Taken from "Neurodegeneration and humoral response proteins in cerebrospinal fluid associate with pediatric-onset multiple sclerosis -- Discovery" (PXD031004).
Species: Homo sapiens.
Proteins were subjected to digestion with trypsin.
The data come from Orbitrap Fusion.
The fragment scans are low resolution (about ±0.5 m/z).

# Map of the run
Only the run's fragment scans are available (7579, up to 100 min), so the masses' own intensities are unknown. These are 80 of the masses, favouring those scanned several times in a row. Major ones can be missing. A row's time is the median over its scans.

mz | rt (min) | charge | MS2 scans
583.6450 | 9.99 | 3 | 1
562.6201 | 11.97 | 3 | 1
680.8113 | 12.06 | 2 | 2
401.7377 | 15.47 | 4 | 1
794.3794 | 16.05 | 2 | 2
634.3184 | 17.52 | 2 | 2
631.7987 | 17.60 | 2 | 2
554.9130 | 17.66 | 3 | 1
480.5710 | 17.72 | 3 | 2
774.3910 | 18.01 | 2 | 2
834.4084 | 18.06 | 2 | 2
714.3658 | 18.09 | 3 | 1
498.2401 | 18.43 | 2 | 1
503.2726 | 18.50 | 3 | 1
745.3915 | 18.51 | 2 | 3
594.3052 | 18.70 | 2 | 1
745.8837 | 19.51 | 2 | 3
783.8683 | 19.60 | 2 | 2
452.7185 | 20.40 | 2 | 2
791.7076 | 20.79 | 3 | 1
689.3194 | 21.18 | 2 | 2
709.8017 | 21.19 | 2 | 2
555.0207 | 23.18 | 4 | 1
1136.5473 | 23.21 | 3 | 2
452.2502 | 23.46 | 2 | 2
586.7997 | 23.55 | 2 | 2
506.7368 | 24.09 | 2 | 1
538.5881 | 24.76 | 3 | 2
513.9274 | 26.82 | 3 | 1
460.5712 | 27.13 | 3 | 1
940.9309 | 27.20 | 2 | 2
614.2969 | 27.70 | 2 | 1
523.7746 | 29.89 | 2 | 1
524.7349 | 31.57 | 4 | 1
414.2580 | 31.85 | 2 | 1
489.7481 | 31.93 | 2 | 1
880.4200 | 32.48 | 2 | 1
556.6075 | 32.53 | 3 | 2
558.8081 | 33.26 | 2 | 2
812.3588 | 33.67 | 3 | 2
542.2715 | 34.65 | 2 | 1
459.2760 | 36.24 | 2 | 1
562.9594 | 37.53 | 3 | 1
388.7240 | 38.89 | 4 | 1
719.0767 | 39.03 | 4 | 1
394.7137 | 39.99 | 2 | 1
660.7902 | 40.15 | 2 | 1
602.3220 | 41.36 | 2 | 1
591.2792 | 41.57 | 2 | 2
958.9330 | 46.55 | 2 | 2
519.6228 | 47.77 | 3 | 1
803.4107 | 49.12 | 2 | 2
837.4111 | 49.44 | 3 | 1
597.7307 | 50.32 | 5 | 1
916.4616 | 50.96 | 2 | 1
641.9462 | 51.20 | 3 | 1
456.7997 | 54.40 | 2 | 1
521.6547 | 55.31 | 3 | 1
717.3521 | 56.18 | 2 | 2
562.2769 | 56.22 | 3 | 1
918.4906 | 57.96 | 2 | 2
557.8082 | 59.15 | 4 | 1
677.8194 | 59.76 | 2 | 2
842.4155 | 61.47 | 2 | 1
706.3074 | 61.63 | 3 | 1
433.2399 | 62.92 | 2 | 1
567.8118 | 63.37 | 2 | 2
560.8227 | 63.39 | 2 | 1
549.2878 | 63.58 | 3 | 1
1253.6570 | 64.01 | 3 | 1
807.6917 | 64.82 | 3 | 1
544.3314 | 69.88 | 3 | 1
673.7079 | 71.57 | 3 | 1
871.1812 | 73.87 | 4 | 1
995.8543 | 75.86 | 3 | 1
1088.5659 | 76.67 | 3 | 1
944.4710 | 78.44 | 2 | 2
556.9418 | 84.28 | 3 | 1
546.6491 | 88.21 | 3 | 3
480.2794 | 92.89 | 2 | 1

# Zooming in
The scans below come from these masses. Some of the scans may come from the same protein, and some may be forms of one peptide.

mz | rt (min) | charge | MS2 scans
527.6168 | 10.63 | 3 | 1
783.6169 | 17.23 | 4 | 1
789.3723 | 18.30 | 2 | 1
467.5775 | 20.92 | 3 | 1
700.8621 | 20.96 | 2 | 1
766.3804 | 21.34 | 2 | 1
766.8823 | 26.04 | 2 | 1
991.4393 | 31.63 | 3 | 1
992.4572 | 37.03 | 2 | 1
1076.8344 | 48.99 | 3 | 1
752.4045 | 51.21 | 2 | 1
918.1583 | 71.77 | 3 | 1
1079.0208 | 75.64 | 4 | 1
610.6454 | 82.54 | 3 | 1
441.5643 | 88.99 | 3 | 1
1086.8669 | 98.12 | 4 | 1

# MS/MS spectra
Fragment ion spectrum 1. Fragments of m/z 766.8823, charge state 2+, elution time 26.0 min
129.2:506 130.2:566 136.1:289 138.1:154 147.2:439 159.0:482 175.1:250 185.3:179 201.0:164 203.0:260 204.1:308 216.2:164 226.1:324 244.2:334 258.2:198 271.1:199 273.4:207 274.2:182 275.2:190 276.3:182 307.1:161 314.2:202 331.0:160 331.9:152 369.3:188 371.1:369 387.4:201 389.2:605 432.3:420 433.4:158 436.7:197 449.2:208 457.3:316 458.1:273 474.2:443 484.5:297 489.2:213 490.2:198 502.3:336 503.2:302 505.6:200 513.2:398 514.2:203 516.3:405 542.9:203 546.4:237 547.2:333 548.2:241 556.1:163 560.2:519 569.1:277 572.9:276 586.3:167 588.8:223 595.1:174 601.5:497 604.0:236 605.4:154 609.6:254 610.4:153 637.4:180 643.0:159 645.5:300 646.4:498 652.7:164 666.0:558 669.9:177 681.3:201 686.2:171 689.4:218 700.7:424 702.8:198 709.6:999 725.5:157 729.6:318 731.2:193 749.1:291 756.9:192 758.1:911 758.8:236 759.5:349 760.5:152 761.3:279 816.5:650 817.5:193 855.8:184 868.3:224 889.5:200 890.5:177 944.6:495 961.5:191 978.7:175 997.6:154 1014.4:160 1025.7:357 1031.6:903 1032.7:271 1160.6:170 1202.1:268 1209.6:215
Top candidate: DSEGLSQGLVDREK
Reliability: 0.99
Annotated peaks: 147.2: y1, 432.3: y3, 646.4: y5, 759.5: y6, 816.5: y7, 944.6: y8, 1031.6: y9, 516.3: y9(2+), 572.9: y10(2+), 601.5: y11(2+), 666.0: y12(2+), 709.6: y13(2+), 203.0: b2, 389.2: b4, 502.3: b5, 129.2: y1-H2O, 258.2: y2-H2O, 314.2: b3-H2O, 371.1: b4-H2O, 175.1: a2, 474.2: a5, 758.1: precursor-H2O(2+), 433.4: y3 13C, 760.5: y6 13C, 817.5: y7 13C, 1032.7: y9 13C

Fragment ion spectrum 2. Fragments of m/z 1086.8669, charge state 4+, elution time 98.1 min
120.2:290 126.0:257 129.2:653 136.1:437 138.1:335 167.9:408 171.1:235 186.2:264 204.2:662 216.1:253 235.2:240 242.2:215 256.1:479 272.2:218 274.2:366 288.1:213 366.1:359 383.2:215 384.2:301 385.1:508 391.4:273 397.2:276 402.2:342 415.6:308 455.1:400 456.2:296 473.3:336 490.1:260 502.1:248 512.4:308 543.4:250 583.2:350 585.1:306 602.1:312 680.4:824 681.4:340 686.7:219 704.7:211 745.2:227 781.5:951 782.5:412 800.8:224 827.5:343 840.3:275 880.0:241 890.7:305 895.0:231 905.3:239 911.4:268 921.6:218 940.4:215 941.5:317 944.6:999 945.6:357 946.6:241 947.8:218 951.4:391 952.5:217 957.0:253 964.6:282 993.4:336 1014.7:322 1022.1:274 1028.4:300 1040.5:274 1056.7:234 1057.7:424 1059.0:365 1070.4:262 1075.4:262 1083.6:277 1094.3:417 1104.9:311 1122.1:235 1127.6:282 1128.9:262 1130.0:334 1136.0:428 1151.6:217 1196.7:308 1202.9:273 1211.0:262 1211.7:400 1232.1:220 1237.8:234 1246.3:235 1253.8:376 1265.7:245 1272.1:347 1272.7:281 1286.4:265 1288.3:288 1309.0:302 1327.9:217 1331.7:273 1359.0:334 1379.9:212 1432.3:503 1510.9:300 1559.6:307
Top candidate: ADSQAQLLLSTVVGVFTAPGLHLKQPFVQGLALYTPVVLPR
Reliability: 0.90
Annotated peaks: 272.2: y2, 385.1: y3, 680.4: y6, 781.5: y7, 391.4: y7(2+), 944.6: y8, 1057.7: y9, 1070.4: y19(2+), 1272.1: y23(2+), 1559.6: y29(2+), 1136.0: y32(3+), 274.2: b3, 402.2: b4, 473.3: b5, 827.5: b8, 940.4: b9, 1288.3: b25(2+), 1327.9: b26-H2O(2+), 583.2: y5 or b6-H2O, 120.2: imm F, 136.1: imm Y, 681.4: y6 13C, 782.5: y7 13C, 945.6: y8 13C

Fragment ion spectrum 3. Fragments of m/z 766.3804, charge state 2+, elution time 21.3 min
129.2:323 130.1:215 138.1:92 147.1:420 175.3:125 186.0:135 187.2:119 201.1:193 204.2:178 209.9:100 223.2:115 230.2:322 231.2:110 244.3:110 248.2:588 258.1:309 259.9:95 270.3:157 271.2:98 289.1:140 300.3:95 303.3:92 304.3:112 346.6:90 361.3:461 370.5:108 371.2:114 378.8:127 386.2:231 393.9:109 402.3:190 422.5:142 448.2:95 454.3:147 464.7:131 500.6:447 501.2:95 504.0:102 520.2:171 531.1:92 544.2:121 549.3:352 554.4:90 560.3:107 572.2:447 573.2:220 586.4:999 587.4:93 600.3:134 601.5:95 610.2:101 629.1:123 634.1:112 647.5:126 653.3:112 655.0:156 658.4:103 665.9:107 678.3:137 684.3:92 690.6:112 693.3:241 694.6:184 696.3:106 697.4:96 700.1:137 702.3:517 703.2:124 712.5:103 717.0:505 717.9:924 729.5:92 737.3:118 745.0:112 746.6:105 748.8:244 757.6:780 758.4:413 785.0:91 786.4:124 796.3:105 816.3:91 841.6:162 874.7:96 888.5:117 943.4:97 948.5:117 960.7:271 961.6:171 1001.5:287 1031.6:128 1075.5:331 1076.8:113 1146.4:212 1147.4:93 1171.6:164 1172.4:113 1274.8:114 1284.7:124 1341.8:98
Top candidate: PC(cam)QADTIRNDITK
Reliability: 0.99
Annotated peaks: 147.1: y1, 248.2: y2, 361.3: y3, 746.6: y6, 960.7: y8, 1075.5: y9, 1274.8: y11, 717.9: y12(2+), 258.1: b2, 386.2: b3, 572.2: b5, 786.4: b7, 1171.6: b10, 586.4: b10(2+), 1284.7: b11, 129.2: y1-H2O, 554.4: b5-H2O, 230.2: a2, 544.2: a5, 757.6: precursor-H2O(2+), 573.2: b5 13C, 961.6: y8 13C, 1172.4: b10 13C

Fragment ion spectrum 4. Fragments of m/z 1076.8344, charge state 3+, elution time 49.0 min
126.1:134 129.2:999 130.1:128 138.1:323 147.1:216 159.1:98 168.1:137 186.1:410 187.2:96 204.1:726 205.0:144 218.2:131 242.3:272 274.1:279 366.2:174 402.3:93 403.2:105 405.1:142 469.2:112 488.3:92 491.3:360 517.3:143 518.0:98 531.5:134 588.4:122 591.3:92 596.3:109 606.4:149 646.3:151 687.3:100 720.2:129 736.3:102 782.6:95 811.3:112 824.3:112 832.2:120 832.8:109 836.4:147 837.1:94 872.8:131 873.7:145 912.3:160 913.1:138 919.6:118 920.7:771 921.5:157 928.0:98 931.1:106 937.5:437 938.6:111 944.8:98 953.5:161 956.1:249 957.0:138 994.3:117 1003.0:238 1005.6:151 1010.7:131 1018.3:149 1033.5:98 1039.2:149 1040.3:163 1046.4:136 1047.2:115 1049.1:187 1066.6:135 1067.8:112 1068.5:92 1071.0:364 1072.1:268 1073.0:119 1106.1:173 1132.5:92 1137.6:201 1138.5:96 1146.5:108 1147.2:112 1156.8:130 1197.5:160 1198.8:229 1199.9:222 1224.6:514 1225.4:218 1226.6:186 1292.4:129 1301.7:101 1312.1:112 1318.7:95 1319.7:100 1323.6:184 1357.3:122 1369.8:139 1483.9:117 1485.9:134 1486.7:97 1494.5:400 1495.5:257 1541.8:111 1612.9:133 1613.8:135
Top candidate: LKC(cam)DEWSVNSVGKIEC(cam)VSAETTEDC(cam)IAK
Reliability: 0.99
Annotated peaks: 147.1: y1, 218.2: y2, 491.3: y4, 606.4: y5, 836.4: y7, 937.5: y8, 1066.6: y9, 1137.6: y10, 1224.6: y11, 1323.6: y12, 1612.9: y14, 956.1: y17(2+), 1005.6: y18(2+), 1049.1: y19(2+), 1106.1: y20(2+), 1292.4: y23(2+), 1494.5: y26(2+), 242.3: b2, 402.3: b3, 517.3: b4, 646.3: b5, 1132.5: b9, 1318.7: b11, 873.7: b15(2+), 953.5: b16(2+), 1003.0: b17(2+), 1046.4: b18(2+), 1312.1: b23(2+), 1369.8: b24(2+), 1541.8: b27(2+), 129.2: y1-H2O, 1071.0: precursor-H2O(3+), 159.1: imm W, 938.6: y8 13C, 1067.8: y9 13C, 1138.5: y10 13C, 1225.4: y11 13C, 1613.8: y14 13C

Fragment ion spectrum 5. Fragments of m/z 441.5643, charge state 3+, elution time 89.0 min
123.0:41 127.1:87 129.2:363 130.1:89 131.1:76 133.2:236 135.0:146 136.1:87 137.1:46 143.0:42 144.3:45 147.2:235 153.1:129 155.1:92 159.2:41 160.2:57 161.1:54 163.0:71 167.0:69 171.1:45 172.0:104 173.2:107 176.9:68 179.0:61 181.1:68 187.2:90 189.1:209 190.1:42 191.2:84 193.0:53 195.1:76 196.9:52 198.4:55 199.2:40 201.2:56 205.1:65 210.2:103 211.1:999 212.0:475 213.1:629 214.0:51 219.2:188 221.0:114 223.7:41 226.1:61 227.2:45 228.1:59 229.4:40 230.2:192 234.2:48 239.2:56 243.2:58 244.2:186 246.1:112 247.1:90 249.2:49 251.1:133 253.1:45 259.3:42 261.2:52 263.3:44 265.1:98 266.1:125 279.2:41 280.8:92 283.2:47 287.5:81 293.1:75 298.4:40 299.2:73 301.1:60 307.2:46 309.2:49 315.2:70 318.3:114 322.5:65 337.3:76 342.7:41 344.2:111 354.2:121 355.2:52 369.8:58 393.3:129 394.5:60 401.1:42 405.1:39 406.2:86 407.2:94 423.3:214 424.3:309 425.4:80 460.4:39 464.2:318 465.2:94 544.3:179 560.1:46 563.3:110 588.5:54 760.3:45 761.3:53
Top candidate: CLKDGAGDVAFVK
Reliability: 0.99
Annotated peaks: 147.2: y1, 246.1: y2, 393.3: y3, 464.2: y4, 563.3: y5, 173.2: b3(2+), 760.3: b8, 129.2: y1-H2O, 189.1: a2, 465.2: y4 13C

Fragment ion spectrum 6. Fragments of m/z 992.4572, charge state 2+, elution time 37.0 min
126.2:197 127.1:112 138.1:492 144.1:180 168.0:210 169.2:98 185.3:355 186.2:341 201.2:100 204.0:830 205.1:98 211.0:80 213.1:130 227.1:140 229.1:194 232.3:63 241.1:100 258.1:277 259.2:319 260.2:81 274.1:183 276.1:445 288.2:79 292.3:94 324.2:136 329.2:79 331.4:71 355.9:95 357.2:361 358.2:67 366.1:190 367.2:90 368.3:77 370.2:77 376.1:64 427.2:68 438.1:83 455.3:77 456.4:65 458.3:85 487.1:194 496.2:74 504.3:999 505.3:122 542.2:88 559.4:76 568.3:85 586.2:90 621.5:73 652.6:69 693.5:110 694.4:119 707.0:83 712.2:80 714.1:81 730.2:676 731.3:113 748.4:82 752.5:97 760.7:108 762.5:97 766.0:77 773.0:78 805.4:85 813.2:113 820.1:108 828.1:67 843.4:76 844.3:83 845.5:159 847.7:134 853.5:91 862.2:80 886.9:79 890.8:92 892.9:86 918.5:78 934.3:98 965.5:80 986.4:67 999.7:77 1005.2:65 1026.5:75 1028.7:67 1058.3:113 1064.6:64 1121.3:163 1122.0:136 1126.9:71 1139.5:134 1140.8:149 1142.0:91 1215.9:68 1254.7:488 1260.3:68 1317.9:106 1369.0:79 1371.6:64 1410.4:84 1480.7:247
Top candidate: SGEATDGARPQALPEPMQE
Reliability: 0.98
Annotated peaks: 276.1: y2, 504.3: y4, 730.2: y6, 843.4: y7, 1139.5: y10, 274.1: b3, 845.5: b9, 1254.7: b13, 1480.7: b15, 258.1: y2-H2O, 487.1: y4-NH3, 505.3: y4 13C, 731.3: y6 13C

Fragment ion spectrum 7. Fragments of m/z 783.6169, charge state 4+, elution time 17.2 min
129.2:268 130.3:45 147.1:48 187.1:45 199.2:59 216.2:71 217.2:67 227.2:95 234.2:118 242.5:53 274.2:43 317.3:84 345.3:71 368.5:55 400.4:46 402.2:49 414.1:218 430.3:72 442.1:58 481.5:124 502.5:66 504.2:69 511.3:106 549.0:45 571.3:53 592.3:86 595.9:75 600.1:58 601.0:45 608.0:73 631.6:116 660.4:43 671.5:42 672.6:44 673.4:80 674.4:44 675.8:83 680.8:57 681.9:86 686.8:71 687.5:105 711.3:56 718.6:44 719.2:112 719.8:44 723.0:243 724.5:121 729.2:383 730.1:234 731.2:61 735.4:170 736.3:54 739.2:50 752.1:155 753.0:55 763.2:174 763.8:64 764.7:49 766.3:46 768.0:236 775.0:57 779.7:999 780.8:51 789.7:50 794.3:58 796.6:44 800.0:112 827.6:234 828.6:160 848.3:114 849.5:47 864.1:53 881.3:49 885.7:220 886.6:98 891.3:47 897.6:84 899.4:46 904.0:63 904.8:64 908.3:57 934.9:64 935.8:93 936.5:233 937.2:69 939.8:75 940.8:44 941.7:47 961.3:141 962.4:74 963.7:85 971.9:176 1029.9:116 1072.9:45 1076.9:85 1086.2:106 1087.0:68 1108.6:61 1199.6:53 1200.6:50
Top candidate: EDSKEAEKSGEATDGARPQALPEPM(ox)QESK
Reliability: 0.99
Annotated peaks: 147.1: y1, 234.2: y2, 735.4: y6, 961.3: y8, 481.5: y8(2+), 885.7: y16(2+), 935.8: y17(2+), 971.9: y18(2+), 660.4: b6, 631.6: b12(2+), 681.9: b13(2+), 768.0: b15(2+), 1029.9: b20(2+), 1086.2: b21(2+), 724.5: b21(3+), 129.2: y1-H2O, 216.2: y2-H2O, 227.2: b2-H2O, 571.3: b5-H2O, 736.3: y6 13C, 962.4: y8 13C

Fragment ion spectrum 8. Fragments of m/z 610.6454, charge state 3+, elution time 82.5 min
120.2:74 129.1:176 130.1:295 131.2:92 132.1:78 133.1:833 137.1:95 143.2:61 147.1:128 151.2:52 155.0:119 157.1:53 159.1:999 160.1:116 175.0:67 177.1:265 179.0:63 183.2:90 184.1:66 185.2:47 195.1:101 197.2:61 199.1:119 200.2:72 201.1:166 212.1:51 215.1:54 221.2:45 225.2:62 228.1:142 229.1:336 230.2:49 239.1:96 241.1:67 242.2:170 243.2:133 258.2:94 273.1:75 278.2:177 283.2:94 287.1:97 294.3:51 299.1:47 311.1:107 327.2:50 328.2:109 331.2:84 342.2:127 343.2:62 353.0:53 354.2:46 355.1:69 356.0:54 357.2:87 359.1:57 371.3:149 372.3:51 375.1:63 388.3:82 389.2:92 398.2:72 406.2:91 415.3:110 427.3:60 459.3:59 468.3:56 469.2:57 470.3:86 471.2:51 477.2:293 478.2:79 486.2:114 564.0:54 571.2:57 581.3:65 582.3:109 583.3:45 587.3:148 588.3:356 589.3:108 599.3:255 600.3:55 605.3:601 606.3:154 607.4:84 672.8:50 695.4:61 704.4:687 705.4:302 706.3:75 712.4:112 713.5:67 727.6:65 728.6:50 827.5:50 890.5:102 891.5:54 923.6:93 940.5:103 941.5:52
Top candidate: LDLQEINNWVQAQMK
Reliability: 0.99
Annotated peaks: 147.1: y1, 278.2: y2, 406.2: y3, 477.2: y4, 239.1: y4(2+), 605.3: y5, 704.4: y6, 890.5: y7, 229.1: b2, 342.2: b3, 470.3: b4, 599.3: b5, 712.4: b6, 940.5: b8, 129.1: y1-H2O, 130.1: y1-NH3, 389.2: y3-NH3, 459.3: y4-H2O, 587.3: y5-H2O, 588.3: y5-NH3, 581.3: b5-H2O, 582.3: b5-NH3, 201.1: a2, 159.1: imm W, 478.2: y4 13C, 583.3: b5-NH3 13C, 589.3: y5-NH3 13C, 600.3: b5 13C, 606.3: y5 13C, 705.4: y6 13C, 713.5: b6 13C, 891.5: y7 13C, 941.5: b8 13C

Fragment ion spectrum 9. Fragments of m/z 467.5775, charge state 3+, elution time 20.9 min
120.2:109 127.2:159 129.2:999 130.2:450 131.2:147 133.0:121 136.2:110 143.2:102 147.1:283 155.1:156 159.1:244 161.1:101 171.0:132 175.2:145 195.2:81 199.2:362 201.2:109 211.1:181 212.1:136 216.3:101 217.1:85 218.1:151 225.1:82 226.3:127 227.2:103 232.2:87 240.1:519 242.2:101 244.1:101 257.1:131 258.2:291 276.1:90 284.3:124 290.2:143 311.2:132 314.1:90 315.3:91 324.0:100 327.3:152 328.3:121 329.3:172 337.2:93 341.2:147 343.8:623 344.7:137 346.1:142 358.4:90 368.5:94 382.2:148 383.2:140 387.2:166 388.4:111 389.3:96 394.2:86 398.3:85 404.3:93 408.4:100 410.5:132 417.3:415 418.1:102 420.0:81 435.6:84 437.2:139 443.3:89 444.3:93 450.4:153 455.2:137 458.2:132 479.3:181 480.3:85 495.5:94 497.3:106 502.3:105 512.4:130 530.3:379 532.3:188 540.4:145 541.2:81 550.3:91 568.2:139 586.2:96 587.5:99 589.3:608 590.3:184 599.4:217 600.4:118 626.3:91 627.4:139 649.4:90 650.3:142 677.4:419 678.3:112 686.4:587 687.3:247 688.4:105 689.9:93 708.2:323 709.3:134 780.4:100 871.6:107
Top candidate: EKGLSAEPGWQAK
Reliability: 0.99
Annotated peaks: 147.1: y1, 218.1: y2, 532.3: y4, 589.3: y5, 686.4: y6, 343.8: y6(2+), 408.4: y7(2+), 258.2: b2, 358.4: b7(2+), 129.2: y1-H2O, 201.2: y2-NH3, 240.1: b2-H2O, 497.3: b5-H2O, 159.1: imm W, 590.3: y5 13C, 687.3: y6 13C

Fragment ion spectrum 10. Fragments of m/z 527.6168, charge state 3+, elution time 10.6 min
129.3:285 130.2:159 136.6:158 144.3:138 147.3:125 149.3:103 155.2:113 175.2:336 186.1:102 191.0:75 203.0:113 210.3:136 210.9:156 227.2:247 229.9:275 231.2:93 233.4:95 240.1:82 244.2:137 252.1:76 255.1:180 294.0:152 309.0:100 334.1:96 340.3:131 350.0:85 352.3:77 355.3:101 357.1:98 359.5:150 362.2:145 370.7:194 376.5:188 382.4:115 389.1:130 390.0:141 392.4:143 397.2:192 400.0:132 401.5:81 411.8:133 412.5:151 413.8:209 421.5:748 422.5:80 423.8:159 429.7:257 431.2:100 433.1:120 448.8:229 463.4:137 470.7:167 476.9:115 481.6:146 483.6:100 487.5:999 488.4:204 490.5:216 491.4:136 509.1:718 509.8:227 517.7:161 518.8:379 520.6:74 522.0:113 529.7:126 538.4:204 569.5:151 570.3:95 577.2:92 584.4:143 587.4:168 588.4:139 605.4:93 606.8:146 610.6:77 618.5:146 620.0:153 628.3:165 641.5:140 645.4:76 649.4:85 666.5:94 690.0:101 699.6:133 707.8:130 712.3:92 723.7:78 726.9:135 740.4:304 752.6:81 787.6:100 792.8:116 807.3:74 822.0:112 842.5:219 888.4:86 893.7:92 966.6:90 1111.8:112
Top candidate: DSPNKVVPEQPSRK
Reliability: 0.99
Annotated peaks: 147.3: y1, 487.5: y4, 421.5: y7(2+), 470.7: y8(2+), 520.6: y9(2+), 584.4: y10(2+), 690.0: y12(2+), 203.0: b2, 740.4: b7, 370.7: b7(2+), 966.6: b9, 175.2: a2, 641.5: y11(2+) or b6, 488.4: y4 13C

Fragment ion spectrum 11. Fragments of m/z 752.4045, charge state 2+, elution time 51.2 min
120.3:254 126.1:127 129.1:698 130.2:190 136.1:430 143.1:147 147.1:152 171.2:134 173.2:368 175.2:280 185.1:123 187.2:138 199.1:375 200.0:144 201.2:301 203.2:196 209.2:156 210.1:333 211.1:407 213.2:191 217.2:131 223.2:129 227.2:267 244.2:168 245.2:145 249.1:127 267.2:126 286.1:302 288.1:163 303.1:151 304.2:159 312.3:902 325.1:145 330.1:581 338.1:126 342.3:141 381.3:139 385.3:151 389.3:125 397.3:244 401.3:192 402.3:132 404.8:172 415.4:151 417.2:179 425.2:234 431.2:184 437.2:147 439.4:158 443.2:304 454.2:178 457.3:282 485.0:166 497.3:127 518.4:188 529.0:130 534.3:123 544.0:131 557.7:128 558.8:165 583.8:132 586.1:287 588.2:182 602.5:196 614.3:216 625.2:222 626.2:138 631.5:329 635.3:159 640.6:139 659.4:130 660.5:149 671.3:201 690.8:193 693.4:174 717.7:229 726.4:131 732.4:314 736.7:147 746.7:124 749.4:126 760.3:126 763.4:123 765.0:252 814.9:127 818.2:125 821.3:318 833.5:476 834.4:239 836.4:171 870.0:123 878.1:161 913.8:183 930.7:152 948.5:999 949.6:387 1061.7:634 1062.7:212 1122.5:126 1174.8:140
Top candidate: ESLLLDTTSLQQR
Reliability: 0.99
Annotated peaks: 175.2: y1, 303.1: y2, 431.2: y3, 631.5: y5, 732.4: y6, 833.5: y7, 948.5: y8, 1061.7: y9, 1174.8: y10, 217.2: b2, 330.1: b3, 443.2: b4, 671.3: b6, 199.1: b2-H2O, 312.3: b3-H2O, 425.2: b4-H2O, 415.4: a4, 834.4: y7 13C, 949.6: y8 13C, 1062.7: y9 13C

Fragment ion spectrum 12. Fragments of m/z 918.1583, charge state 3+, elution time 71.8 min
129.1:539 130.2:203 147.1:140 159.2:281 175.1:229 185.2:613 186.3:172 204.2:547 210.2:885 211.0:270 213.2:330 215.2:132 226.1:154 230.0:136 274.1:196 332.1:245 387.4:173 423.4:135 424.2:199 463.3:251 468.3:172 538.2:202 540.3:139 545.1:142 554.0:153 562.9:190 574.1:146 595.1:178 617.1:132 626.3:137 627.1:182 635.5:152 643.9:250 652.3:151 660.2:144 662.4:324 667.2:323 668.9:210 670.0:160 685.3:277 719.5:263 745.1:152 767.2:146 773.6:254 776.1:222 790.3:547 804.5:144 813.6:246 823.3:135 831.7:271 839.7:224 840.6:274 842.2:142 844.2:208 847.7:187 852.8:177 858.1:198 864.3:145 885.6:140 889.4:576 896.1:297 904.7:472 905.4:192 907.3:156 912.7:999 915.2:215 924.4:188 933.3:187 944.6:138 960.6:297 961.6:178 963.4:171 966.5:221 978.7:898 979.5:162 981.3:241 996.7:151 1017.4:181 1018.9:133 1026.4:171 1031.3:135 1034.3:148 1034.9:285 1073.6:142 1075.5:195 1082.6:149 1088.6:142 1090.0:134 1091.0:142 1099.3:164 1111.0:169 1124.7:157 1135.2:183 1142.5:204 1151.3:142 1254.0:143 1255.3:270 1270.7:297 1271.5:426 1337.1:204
Top candidate: VLTGNPRLDLQEINNWVQAQMKGK
Reliability: 0.99
Annotated peaks: 147.1: y1, 204.2: y2, 332.1: y3, 463.3: y4, 662.4: y6, 790.3: y7, 889.4: y8, 1075.5: y9, 1270.7: y22(2+), 213.2: b2, 966.5: b9, 540.3: b10(2+), 668.9: b12(2+), 839.7: b15(2+), 129.1: y1-H2O, 468.3: b5-NH3, 185.2: a2, 773.6: y13(2+) or b14-H2O(2+), 159.2: imm W

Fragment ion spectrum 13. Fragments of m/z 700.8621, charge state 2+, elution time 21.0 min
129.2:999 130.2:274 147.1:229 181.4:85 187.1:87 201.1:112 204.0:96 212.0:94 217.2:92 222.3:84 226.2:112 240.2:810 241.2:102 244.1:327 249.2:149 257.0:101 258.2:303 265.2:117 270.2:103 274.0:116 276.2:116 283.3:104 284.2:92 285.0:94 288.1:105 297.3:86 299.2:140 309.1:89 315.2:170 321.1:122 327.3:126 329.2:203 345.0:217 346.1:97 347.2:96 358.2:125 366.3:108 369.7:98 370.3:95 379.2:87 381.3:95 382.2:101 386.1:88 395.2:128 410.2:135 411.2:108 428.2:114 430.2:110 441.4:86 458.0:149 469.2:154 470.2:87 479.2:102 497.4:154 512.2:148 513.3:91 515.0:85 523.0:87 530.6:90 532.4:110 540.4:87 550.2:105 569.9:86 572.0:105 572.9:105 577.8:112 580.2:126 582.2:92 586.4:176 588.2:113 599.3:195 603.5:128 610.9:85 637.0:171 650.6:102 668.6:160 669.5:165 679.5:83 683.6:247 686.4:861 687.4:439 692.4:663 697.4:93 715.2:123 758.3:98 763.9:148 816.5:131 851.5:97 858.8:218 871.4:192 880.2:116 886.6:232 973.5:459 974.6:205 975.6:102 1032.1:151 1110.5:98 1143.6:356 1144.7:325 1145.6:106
The same neutral mass as scan 9, in a different charge state and at about the same time. Shared peaks include scan 9's b2, y1, y4 and y6.
Top candidate: EKGLSAEPGWQAK
Reliability: 0.98
Annotated peaks: 147.1: y1, 532.4: y4, 686.4: y6, 886.6: y8, 973.5: y9, 1143.6: y11, 258.2: b2, 315.2: b3, 428.2: b4, 586.4: b6, 129.2: y1-H2O, 329.2: y3-NH3, 240.2: b2-H2O, 297.3: b3-H2O, 497.4: b5-H2O, 697.4: b7-H2O, 851.5: b9-H2O, 687.4: y6 13C, 974.6: y9 13C, 1144.7: y11 13C

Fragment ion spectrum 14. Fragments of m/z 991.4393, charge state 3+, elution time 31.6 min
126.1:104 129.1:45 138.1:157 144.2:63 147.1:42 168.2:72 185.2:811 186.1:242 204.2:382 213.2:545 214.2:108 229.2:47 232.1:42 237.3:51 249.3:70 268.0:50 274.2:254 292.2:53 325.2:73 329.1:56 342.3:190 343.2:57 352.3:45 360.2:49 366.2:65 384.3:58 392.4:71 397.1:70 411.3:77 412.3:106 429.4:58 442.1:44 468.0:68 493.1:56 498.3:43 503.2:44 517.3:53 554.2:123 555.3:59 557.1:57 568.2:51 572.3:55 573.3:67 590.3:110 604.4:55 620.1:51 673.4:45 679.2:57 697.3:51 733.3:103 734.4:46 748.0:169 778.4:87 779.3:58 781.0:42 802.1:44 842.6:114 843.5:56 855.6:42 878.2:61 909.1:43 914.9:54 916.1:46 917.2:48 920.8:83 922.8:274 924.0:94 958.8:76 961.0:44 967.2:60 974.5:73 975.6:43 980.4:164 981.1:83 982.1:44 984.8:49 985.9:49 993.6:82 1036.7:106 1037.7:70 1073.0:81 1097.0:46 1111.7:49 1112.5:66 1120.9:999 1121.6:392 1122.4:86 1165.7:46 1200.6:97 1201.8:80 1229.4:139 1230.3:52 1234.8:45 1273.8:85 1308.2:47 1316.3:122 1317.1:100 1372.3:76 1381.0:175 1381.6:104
Top candidate: LVESSGC(cam)PALDC(cam)PESHQITLSHSC(cam)C(cam)K
Reliability: 0.99
Annotated peaks: 147.1: y1, 554.2: y4, 778.4: y6, 842.6: y14(2+), 922.8: y15(2+), 980.4: y16(2+), 1036.7: y17(2+), 1120.9: y19(2+), 1200.6: y20(2+), 1229.4: y21(2+), 1316.3: y23(2+), 1381.0: y24(2+), 920.8: y24(3+), 213.2: b2, 342.3: b3, 429.4: b4, 573.3: b6, 733.3: b7, 129.1: y1-H2O, 974.5: y8-H2O, 411.3: b4-H2O, 498.3: b5-H2O, 185.2: a2, 734.4: b7 13C, 975.6: y8-H2O 13C

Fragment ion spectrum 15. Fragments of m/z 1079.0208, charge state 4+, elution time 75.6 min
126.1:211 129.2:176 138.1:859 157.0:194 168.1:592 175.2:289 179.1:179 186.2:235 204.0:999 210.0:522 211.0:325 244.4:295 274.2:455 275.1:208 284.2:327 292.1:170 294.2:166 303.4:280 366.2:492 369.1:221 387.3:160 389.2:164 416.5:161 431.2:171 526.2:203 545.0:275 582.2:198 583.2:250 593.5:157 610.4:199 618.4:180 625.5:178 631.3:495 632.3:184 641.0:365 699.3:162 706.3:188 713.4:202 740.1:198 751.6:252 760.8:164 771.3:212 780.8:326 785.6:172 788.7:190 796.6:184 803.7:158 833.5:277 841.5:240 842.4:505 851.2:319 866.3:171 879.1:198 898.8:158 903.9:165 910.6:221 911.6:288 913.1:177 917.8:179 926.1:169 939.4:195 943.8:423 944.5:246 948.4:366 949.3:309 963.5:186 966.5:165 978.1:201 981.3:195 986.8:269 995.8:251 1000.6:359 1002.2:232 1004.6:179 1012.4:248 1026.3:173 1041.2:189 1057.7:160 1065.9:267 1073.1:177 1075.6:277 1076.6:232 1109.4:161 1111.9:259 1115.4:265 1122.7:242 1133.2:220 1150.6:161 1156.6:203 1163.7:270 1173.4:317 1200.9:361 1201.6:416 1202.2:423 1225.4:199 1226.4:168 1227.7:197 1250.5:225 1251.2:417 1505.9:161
Compared with scan 11, this peptide measures about 2809.26 Da heavier. Shared peaks include scan 11's y1, y3, y5, y7 and y8.
Top candidate: MSDEIVHNLDGC(cam)EISLVGDDLDPERESLLLDTTSLQQR
Reliability: 0.90
Annotated peaks: 175.2: y1, 431.2: y3, 631.3: y5, 833.5: y7, 948.4: y8, 943.8: y16(2+), 1057.7: y18(2+), 1115.4: y19(2+), 1201.6: y21(2+), 1250.5: y22(2+), 851.2: b15(2+), 1122.7: b30(3+), 157.0: y1-H2O, 526.2: y4-H2O, 1156.6: y10-H2O, 632.3: y5 13C

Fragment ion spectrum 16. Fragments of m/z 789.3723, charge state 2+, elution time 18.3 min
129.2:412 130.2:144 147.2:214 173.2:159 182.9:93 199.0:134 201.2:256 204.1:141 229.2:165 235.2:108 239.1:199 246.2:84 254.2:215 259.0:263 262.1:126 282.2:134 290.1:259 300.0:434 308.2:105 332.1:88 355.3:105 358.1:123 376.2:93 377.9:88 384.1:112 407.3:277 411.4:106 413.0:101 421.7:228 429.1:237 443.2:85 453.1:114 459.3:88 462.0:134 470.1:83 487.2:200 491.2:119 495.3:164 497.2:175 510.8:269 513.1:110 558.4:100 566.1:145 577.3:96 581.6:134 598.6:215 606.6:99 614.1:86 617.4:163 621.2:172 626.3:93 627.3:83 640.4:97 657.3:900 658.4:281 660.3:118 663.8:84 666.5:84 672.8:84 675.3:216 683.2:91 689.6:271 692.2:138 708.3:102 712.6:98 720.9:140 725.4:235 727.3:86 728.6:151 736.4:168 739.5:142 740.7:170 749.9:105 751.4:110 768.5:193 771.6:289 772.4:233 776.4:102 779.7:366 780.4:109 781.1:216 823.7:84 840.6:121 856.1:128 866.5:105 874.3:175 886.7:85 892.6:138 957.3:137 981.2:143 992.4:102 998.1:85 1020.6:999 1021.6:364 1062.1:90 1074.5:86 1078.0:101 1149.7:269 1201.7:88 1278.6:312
Top candidate: EAVEEPSSKDVMEK
Reliability: 0.99
Annotated peaks: 147.2: y1, 407.3: y3, 1020.6: y9, 510.8: y9(2+), 1149.7: y10, 1278.6: y11, 689.6: y12(2+), 201.2: b2, 300.0: b3, 429.1: b4, 558.4: b5, 129.2: y1-H2O, 282.2: b3-H2O, 173.2: a2, 780.4: precursor-H2O(2+), 1021.6: y9 13C

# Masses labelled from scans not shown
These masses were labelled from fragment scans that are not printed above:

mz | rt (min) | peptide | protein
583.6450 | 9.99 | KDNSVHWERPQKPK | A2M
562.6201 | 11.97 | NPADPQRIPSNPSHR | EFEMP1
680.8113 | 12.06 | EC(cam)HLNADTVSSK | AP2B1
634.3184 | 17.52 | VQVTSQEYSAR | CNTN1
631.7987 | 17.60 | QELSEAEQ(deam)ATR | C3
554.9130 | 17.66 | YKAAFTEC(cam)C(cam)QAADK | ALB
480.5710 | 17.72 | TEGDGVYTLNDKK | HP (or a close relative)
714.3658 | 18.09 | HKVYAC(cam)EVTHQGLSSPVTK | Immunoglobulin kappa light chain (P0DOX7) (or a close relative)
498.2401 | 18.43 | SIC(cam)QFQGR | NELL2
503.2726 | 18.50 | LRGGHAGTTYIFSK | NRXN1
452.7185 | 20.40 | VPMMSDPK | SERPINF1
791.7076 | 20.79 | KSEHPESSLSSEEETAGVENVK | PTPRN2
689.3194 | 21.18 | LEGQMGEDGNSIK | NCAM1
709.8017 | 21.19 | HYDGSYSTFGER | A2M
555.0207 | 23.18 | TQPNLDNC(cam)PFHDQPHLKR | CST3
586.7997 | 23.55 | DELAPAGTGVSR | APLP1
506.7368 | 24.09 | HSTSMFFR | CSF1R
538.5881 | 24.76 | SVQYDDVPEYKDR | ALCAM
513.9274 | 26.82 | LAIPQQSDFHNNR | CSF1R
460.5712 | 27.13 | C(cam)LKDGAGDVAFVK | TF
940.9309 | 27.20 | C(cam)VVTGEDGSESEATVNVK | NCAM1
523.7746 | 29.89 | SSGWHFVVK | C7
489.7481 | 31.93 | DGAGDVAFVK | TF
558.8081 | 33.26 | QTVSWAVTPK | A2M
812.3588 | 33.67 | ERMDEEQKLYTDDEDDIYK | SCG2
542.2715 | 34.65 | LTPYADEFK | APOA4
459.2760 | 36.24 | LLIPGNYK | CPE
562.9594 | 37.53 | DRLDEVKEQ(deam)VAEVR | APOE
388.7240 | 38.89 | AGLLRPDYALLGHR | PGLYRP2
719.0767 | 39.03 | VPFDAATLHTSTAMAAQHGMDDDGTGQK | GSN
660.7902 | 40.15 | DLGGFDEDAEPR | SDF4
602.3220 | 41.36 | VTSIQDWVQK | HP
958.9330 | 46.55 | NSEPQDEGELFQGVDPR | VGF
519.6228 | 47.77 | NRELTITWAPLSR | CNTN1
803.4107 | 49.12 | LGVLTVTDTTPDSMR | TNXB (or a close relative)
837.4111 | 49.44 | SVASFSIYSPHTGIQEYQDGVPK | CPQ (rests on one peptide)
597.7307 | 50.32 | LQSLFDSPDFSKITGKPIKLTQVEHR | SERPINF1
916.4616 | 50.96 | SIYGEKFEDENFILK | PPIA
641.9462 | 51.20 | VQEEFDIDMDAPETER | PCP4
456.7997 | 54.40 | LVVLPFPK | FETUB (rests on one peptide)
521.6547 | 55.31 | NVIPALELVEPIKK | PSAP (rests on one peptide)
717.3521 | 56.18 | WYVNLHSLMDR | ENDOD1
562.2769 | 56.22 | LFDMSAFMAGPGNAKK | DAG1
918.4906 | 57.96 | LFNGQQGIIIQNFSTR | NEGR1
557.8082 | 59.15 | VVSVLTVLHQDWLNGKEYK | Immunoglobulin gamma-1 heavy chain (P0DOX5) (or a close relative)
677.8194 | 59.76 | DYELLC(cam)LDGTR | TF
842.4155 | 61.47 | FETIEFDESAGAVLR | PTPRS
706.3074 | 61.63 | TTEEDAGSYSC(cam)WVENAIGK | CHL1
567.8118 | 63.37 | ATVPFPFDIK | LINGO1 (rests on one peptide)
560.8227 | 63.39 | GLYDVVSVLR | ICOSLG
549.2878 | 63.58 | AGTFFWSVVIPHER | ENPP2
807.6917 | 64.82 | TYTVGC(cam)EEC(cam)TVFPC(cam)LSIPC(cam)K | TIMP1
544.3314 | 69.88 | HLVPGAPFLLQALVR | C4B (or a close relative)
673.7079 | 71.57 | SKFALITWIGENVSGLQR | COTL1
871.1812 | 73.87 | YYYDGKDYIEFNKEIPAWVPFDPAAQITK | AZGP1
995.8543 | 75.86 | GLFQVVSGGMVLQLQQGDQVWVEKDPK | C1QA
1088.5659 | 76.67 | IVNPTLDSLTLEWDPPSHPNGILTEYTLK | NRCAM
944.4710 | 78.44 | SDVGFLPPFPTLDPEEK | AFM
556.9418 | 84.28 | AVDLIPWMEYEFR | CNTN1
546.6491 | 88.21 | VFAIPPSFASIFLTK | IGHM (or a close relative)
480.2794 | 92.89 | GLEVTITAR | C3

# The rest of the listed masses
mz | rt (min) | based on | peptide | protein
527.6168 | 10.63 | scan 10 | DSPNKVVPEQPSRK | TGOLN2
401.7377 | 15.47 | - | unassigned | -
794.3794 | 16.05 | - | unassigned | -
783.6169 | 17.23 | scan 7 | EDSKEAEKSGEATDGARPQALPEPM(ox)QESK | CHGA
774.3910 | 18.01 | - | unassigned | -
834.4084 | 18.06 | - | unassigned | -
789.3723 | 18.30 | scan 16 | EAVEEPSSKDVMEK | CHGA
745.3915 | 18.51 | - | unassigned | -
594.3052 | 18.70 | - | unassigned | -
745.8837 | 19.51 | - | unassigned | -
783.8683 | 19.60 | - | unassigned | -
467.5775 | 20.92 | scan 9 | EKGLSAEPGWQAK | CHGA
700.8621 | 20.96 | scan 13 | EKGLSAEPGWQAK | CHGA
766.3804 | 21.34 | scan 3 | PC(cam)QADTIRNDITK | NELL2
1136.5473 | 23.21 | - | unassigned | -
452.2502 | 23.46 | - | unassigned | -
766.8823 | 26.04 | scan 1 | DSEGLSQGLVDREK | CHGA
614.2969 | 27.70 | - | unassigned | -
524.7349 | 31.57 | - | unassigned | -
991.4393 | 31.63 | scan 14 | LVESSGC(cam)PALDC(cam)PESHQITLSHSC(cam)C(cam)K | NELL2
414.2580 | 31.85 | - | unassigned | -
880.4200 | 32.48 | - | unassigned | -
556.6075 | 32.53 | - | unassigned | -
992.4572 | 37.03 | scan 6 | SGEATDGARPQALPEPMQE | CHGA
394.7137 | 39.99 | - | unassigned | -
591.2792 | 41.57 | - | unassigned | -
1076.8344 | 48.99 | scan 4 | LKC(cam)DEWSVNSVGKIEC(cam)VSAETTEDC(cam)IAK | TF
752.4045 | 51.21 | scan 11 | ESLLLDTTSLQQR | CLSTN3
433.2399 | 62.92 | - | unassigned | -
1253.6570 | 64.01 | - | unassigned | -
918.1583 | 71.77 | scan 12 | VLTGNPRLDLQEINNWVQAQMKGK | SERPINF1
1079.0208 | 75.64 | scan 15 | MSDEIVHNLDGC(cam)EISLVGDDLDPERESLLLDTTSLQQR | CLSTN3
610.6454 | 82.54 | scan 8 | LDLQEINNWVQAQMK | SERPINF1
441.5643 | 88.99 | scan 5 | CLKDGAGDVAFVK | TF
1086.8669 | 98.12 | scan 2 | ADSQAQLLLSTVVGVFTAPGLHLKQPFVQGLALYTPVVLPR | -

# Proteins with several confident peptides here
- Scans 1, 6, 7, 9, 13 and 16: 5 peptides of Chromogranin-A (CHGA, P10645). These scans cover residues 119-132, 134-162 and 202-226 of its 457 residues.
- Scans 3 and 14: 2 peptides of Protein kinase C-binding protein NELL2 (NELL2, Q99435). These scans cover residues 368-393 and 759-771 of its 816 residues.
- Scans 4 and 5: 2 peptides of Serotransferrin (TF, P02787). These scans cover residues 213-225 and 372-399 of its 698 residues.
- Scans 8 and 12: 2 peptides of Pigment epithelium-derived factor (SERPINF1, P36955). These scans cover residues 168-191 of its 418 residues.
- Scans 11 and 15: 2 peptides of Calsyntenin-3 (CLSTN3, Q9BQT9). These scans cover residues 697-734 of its 956 residues.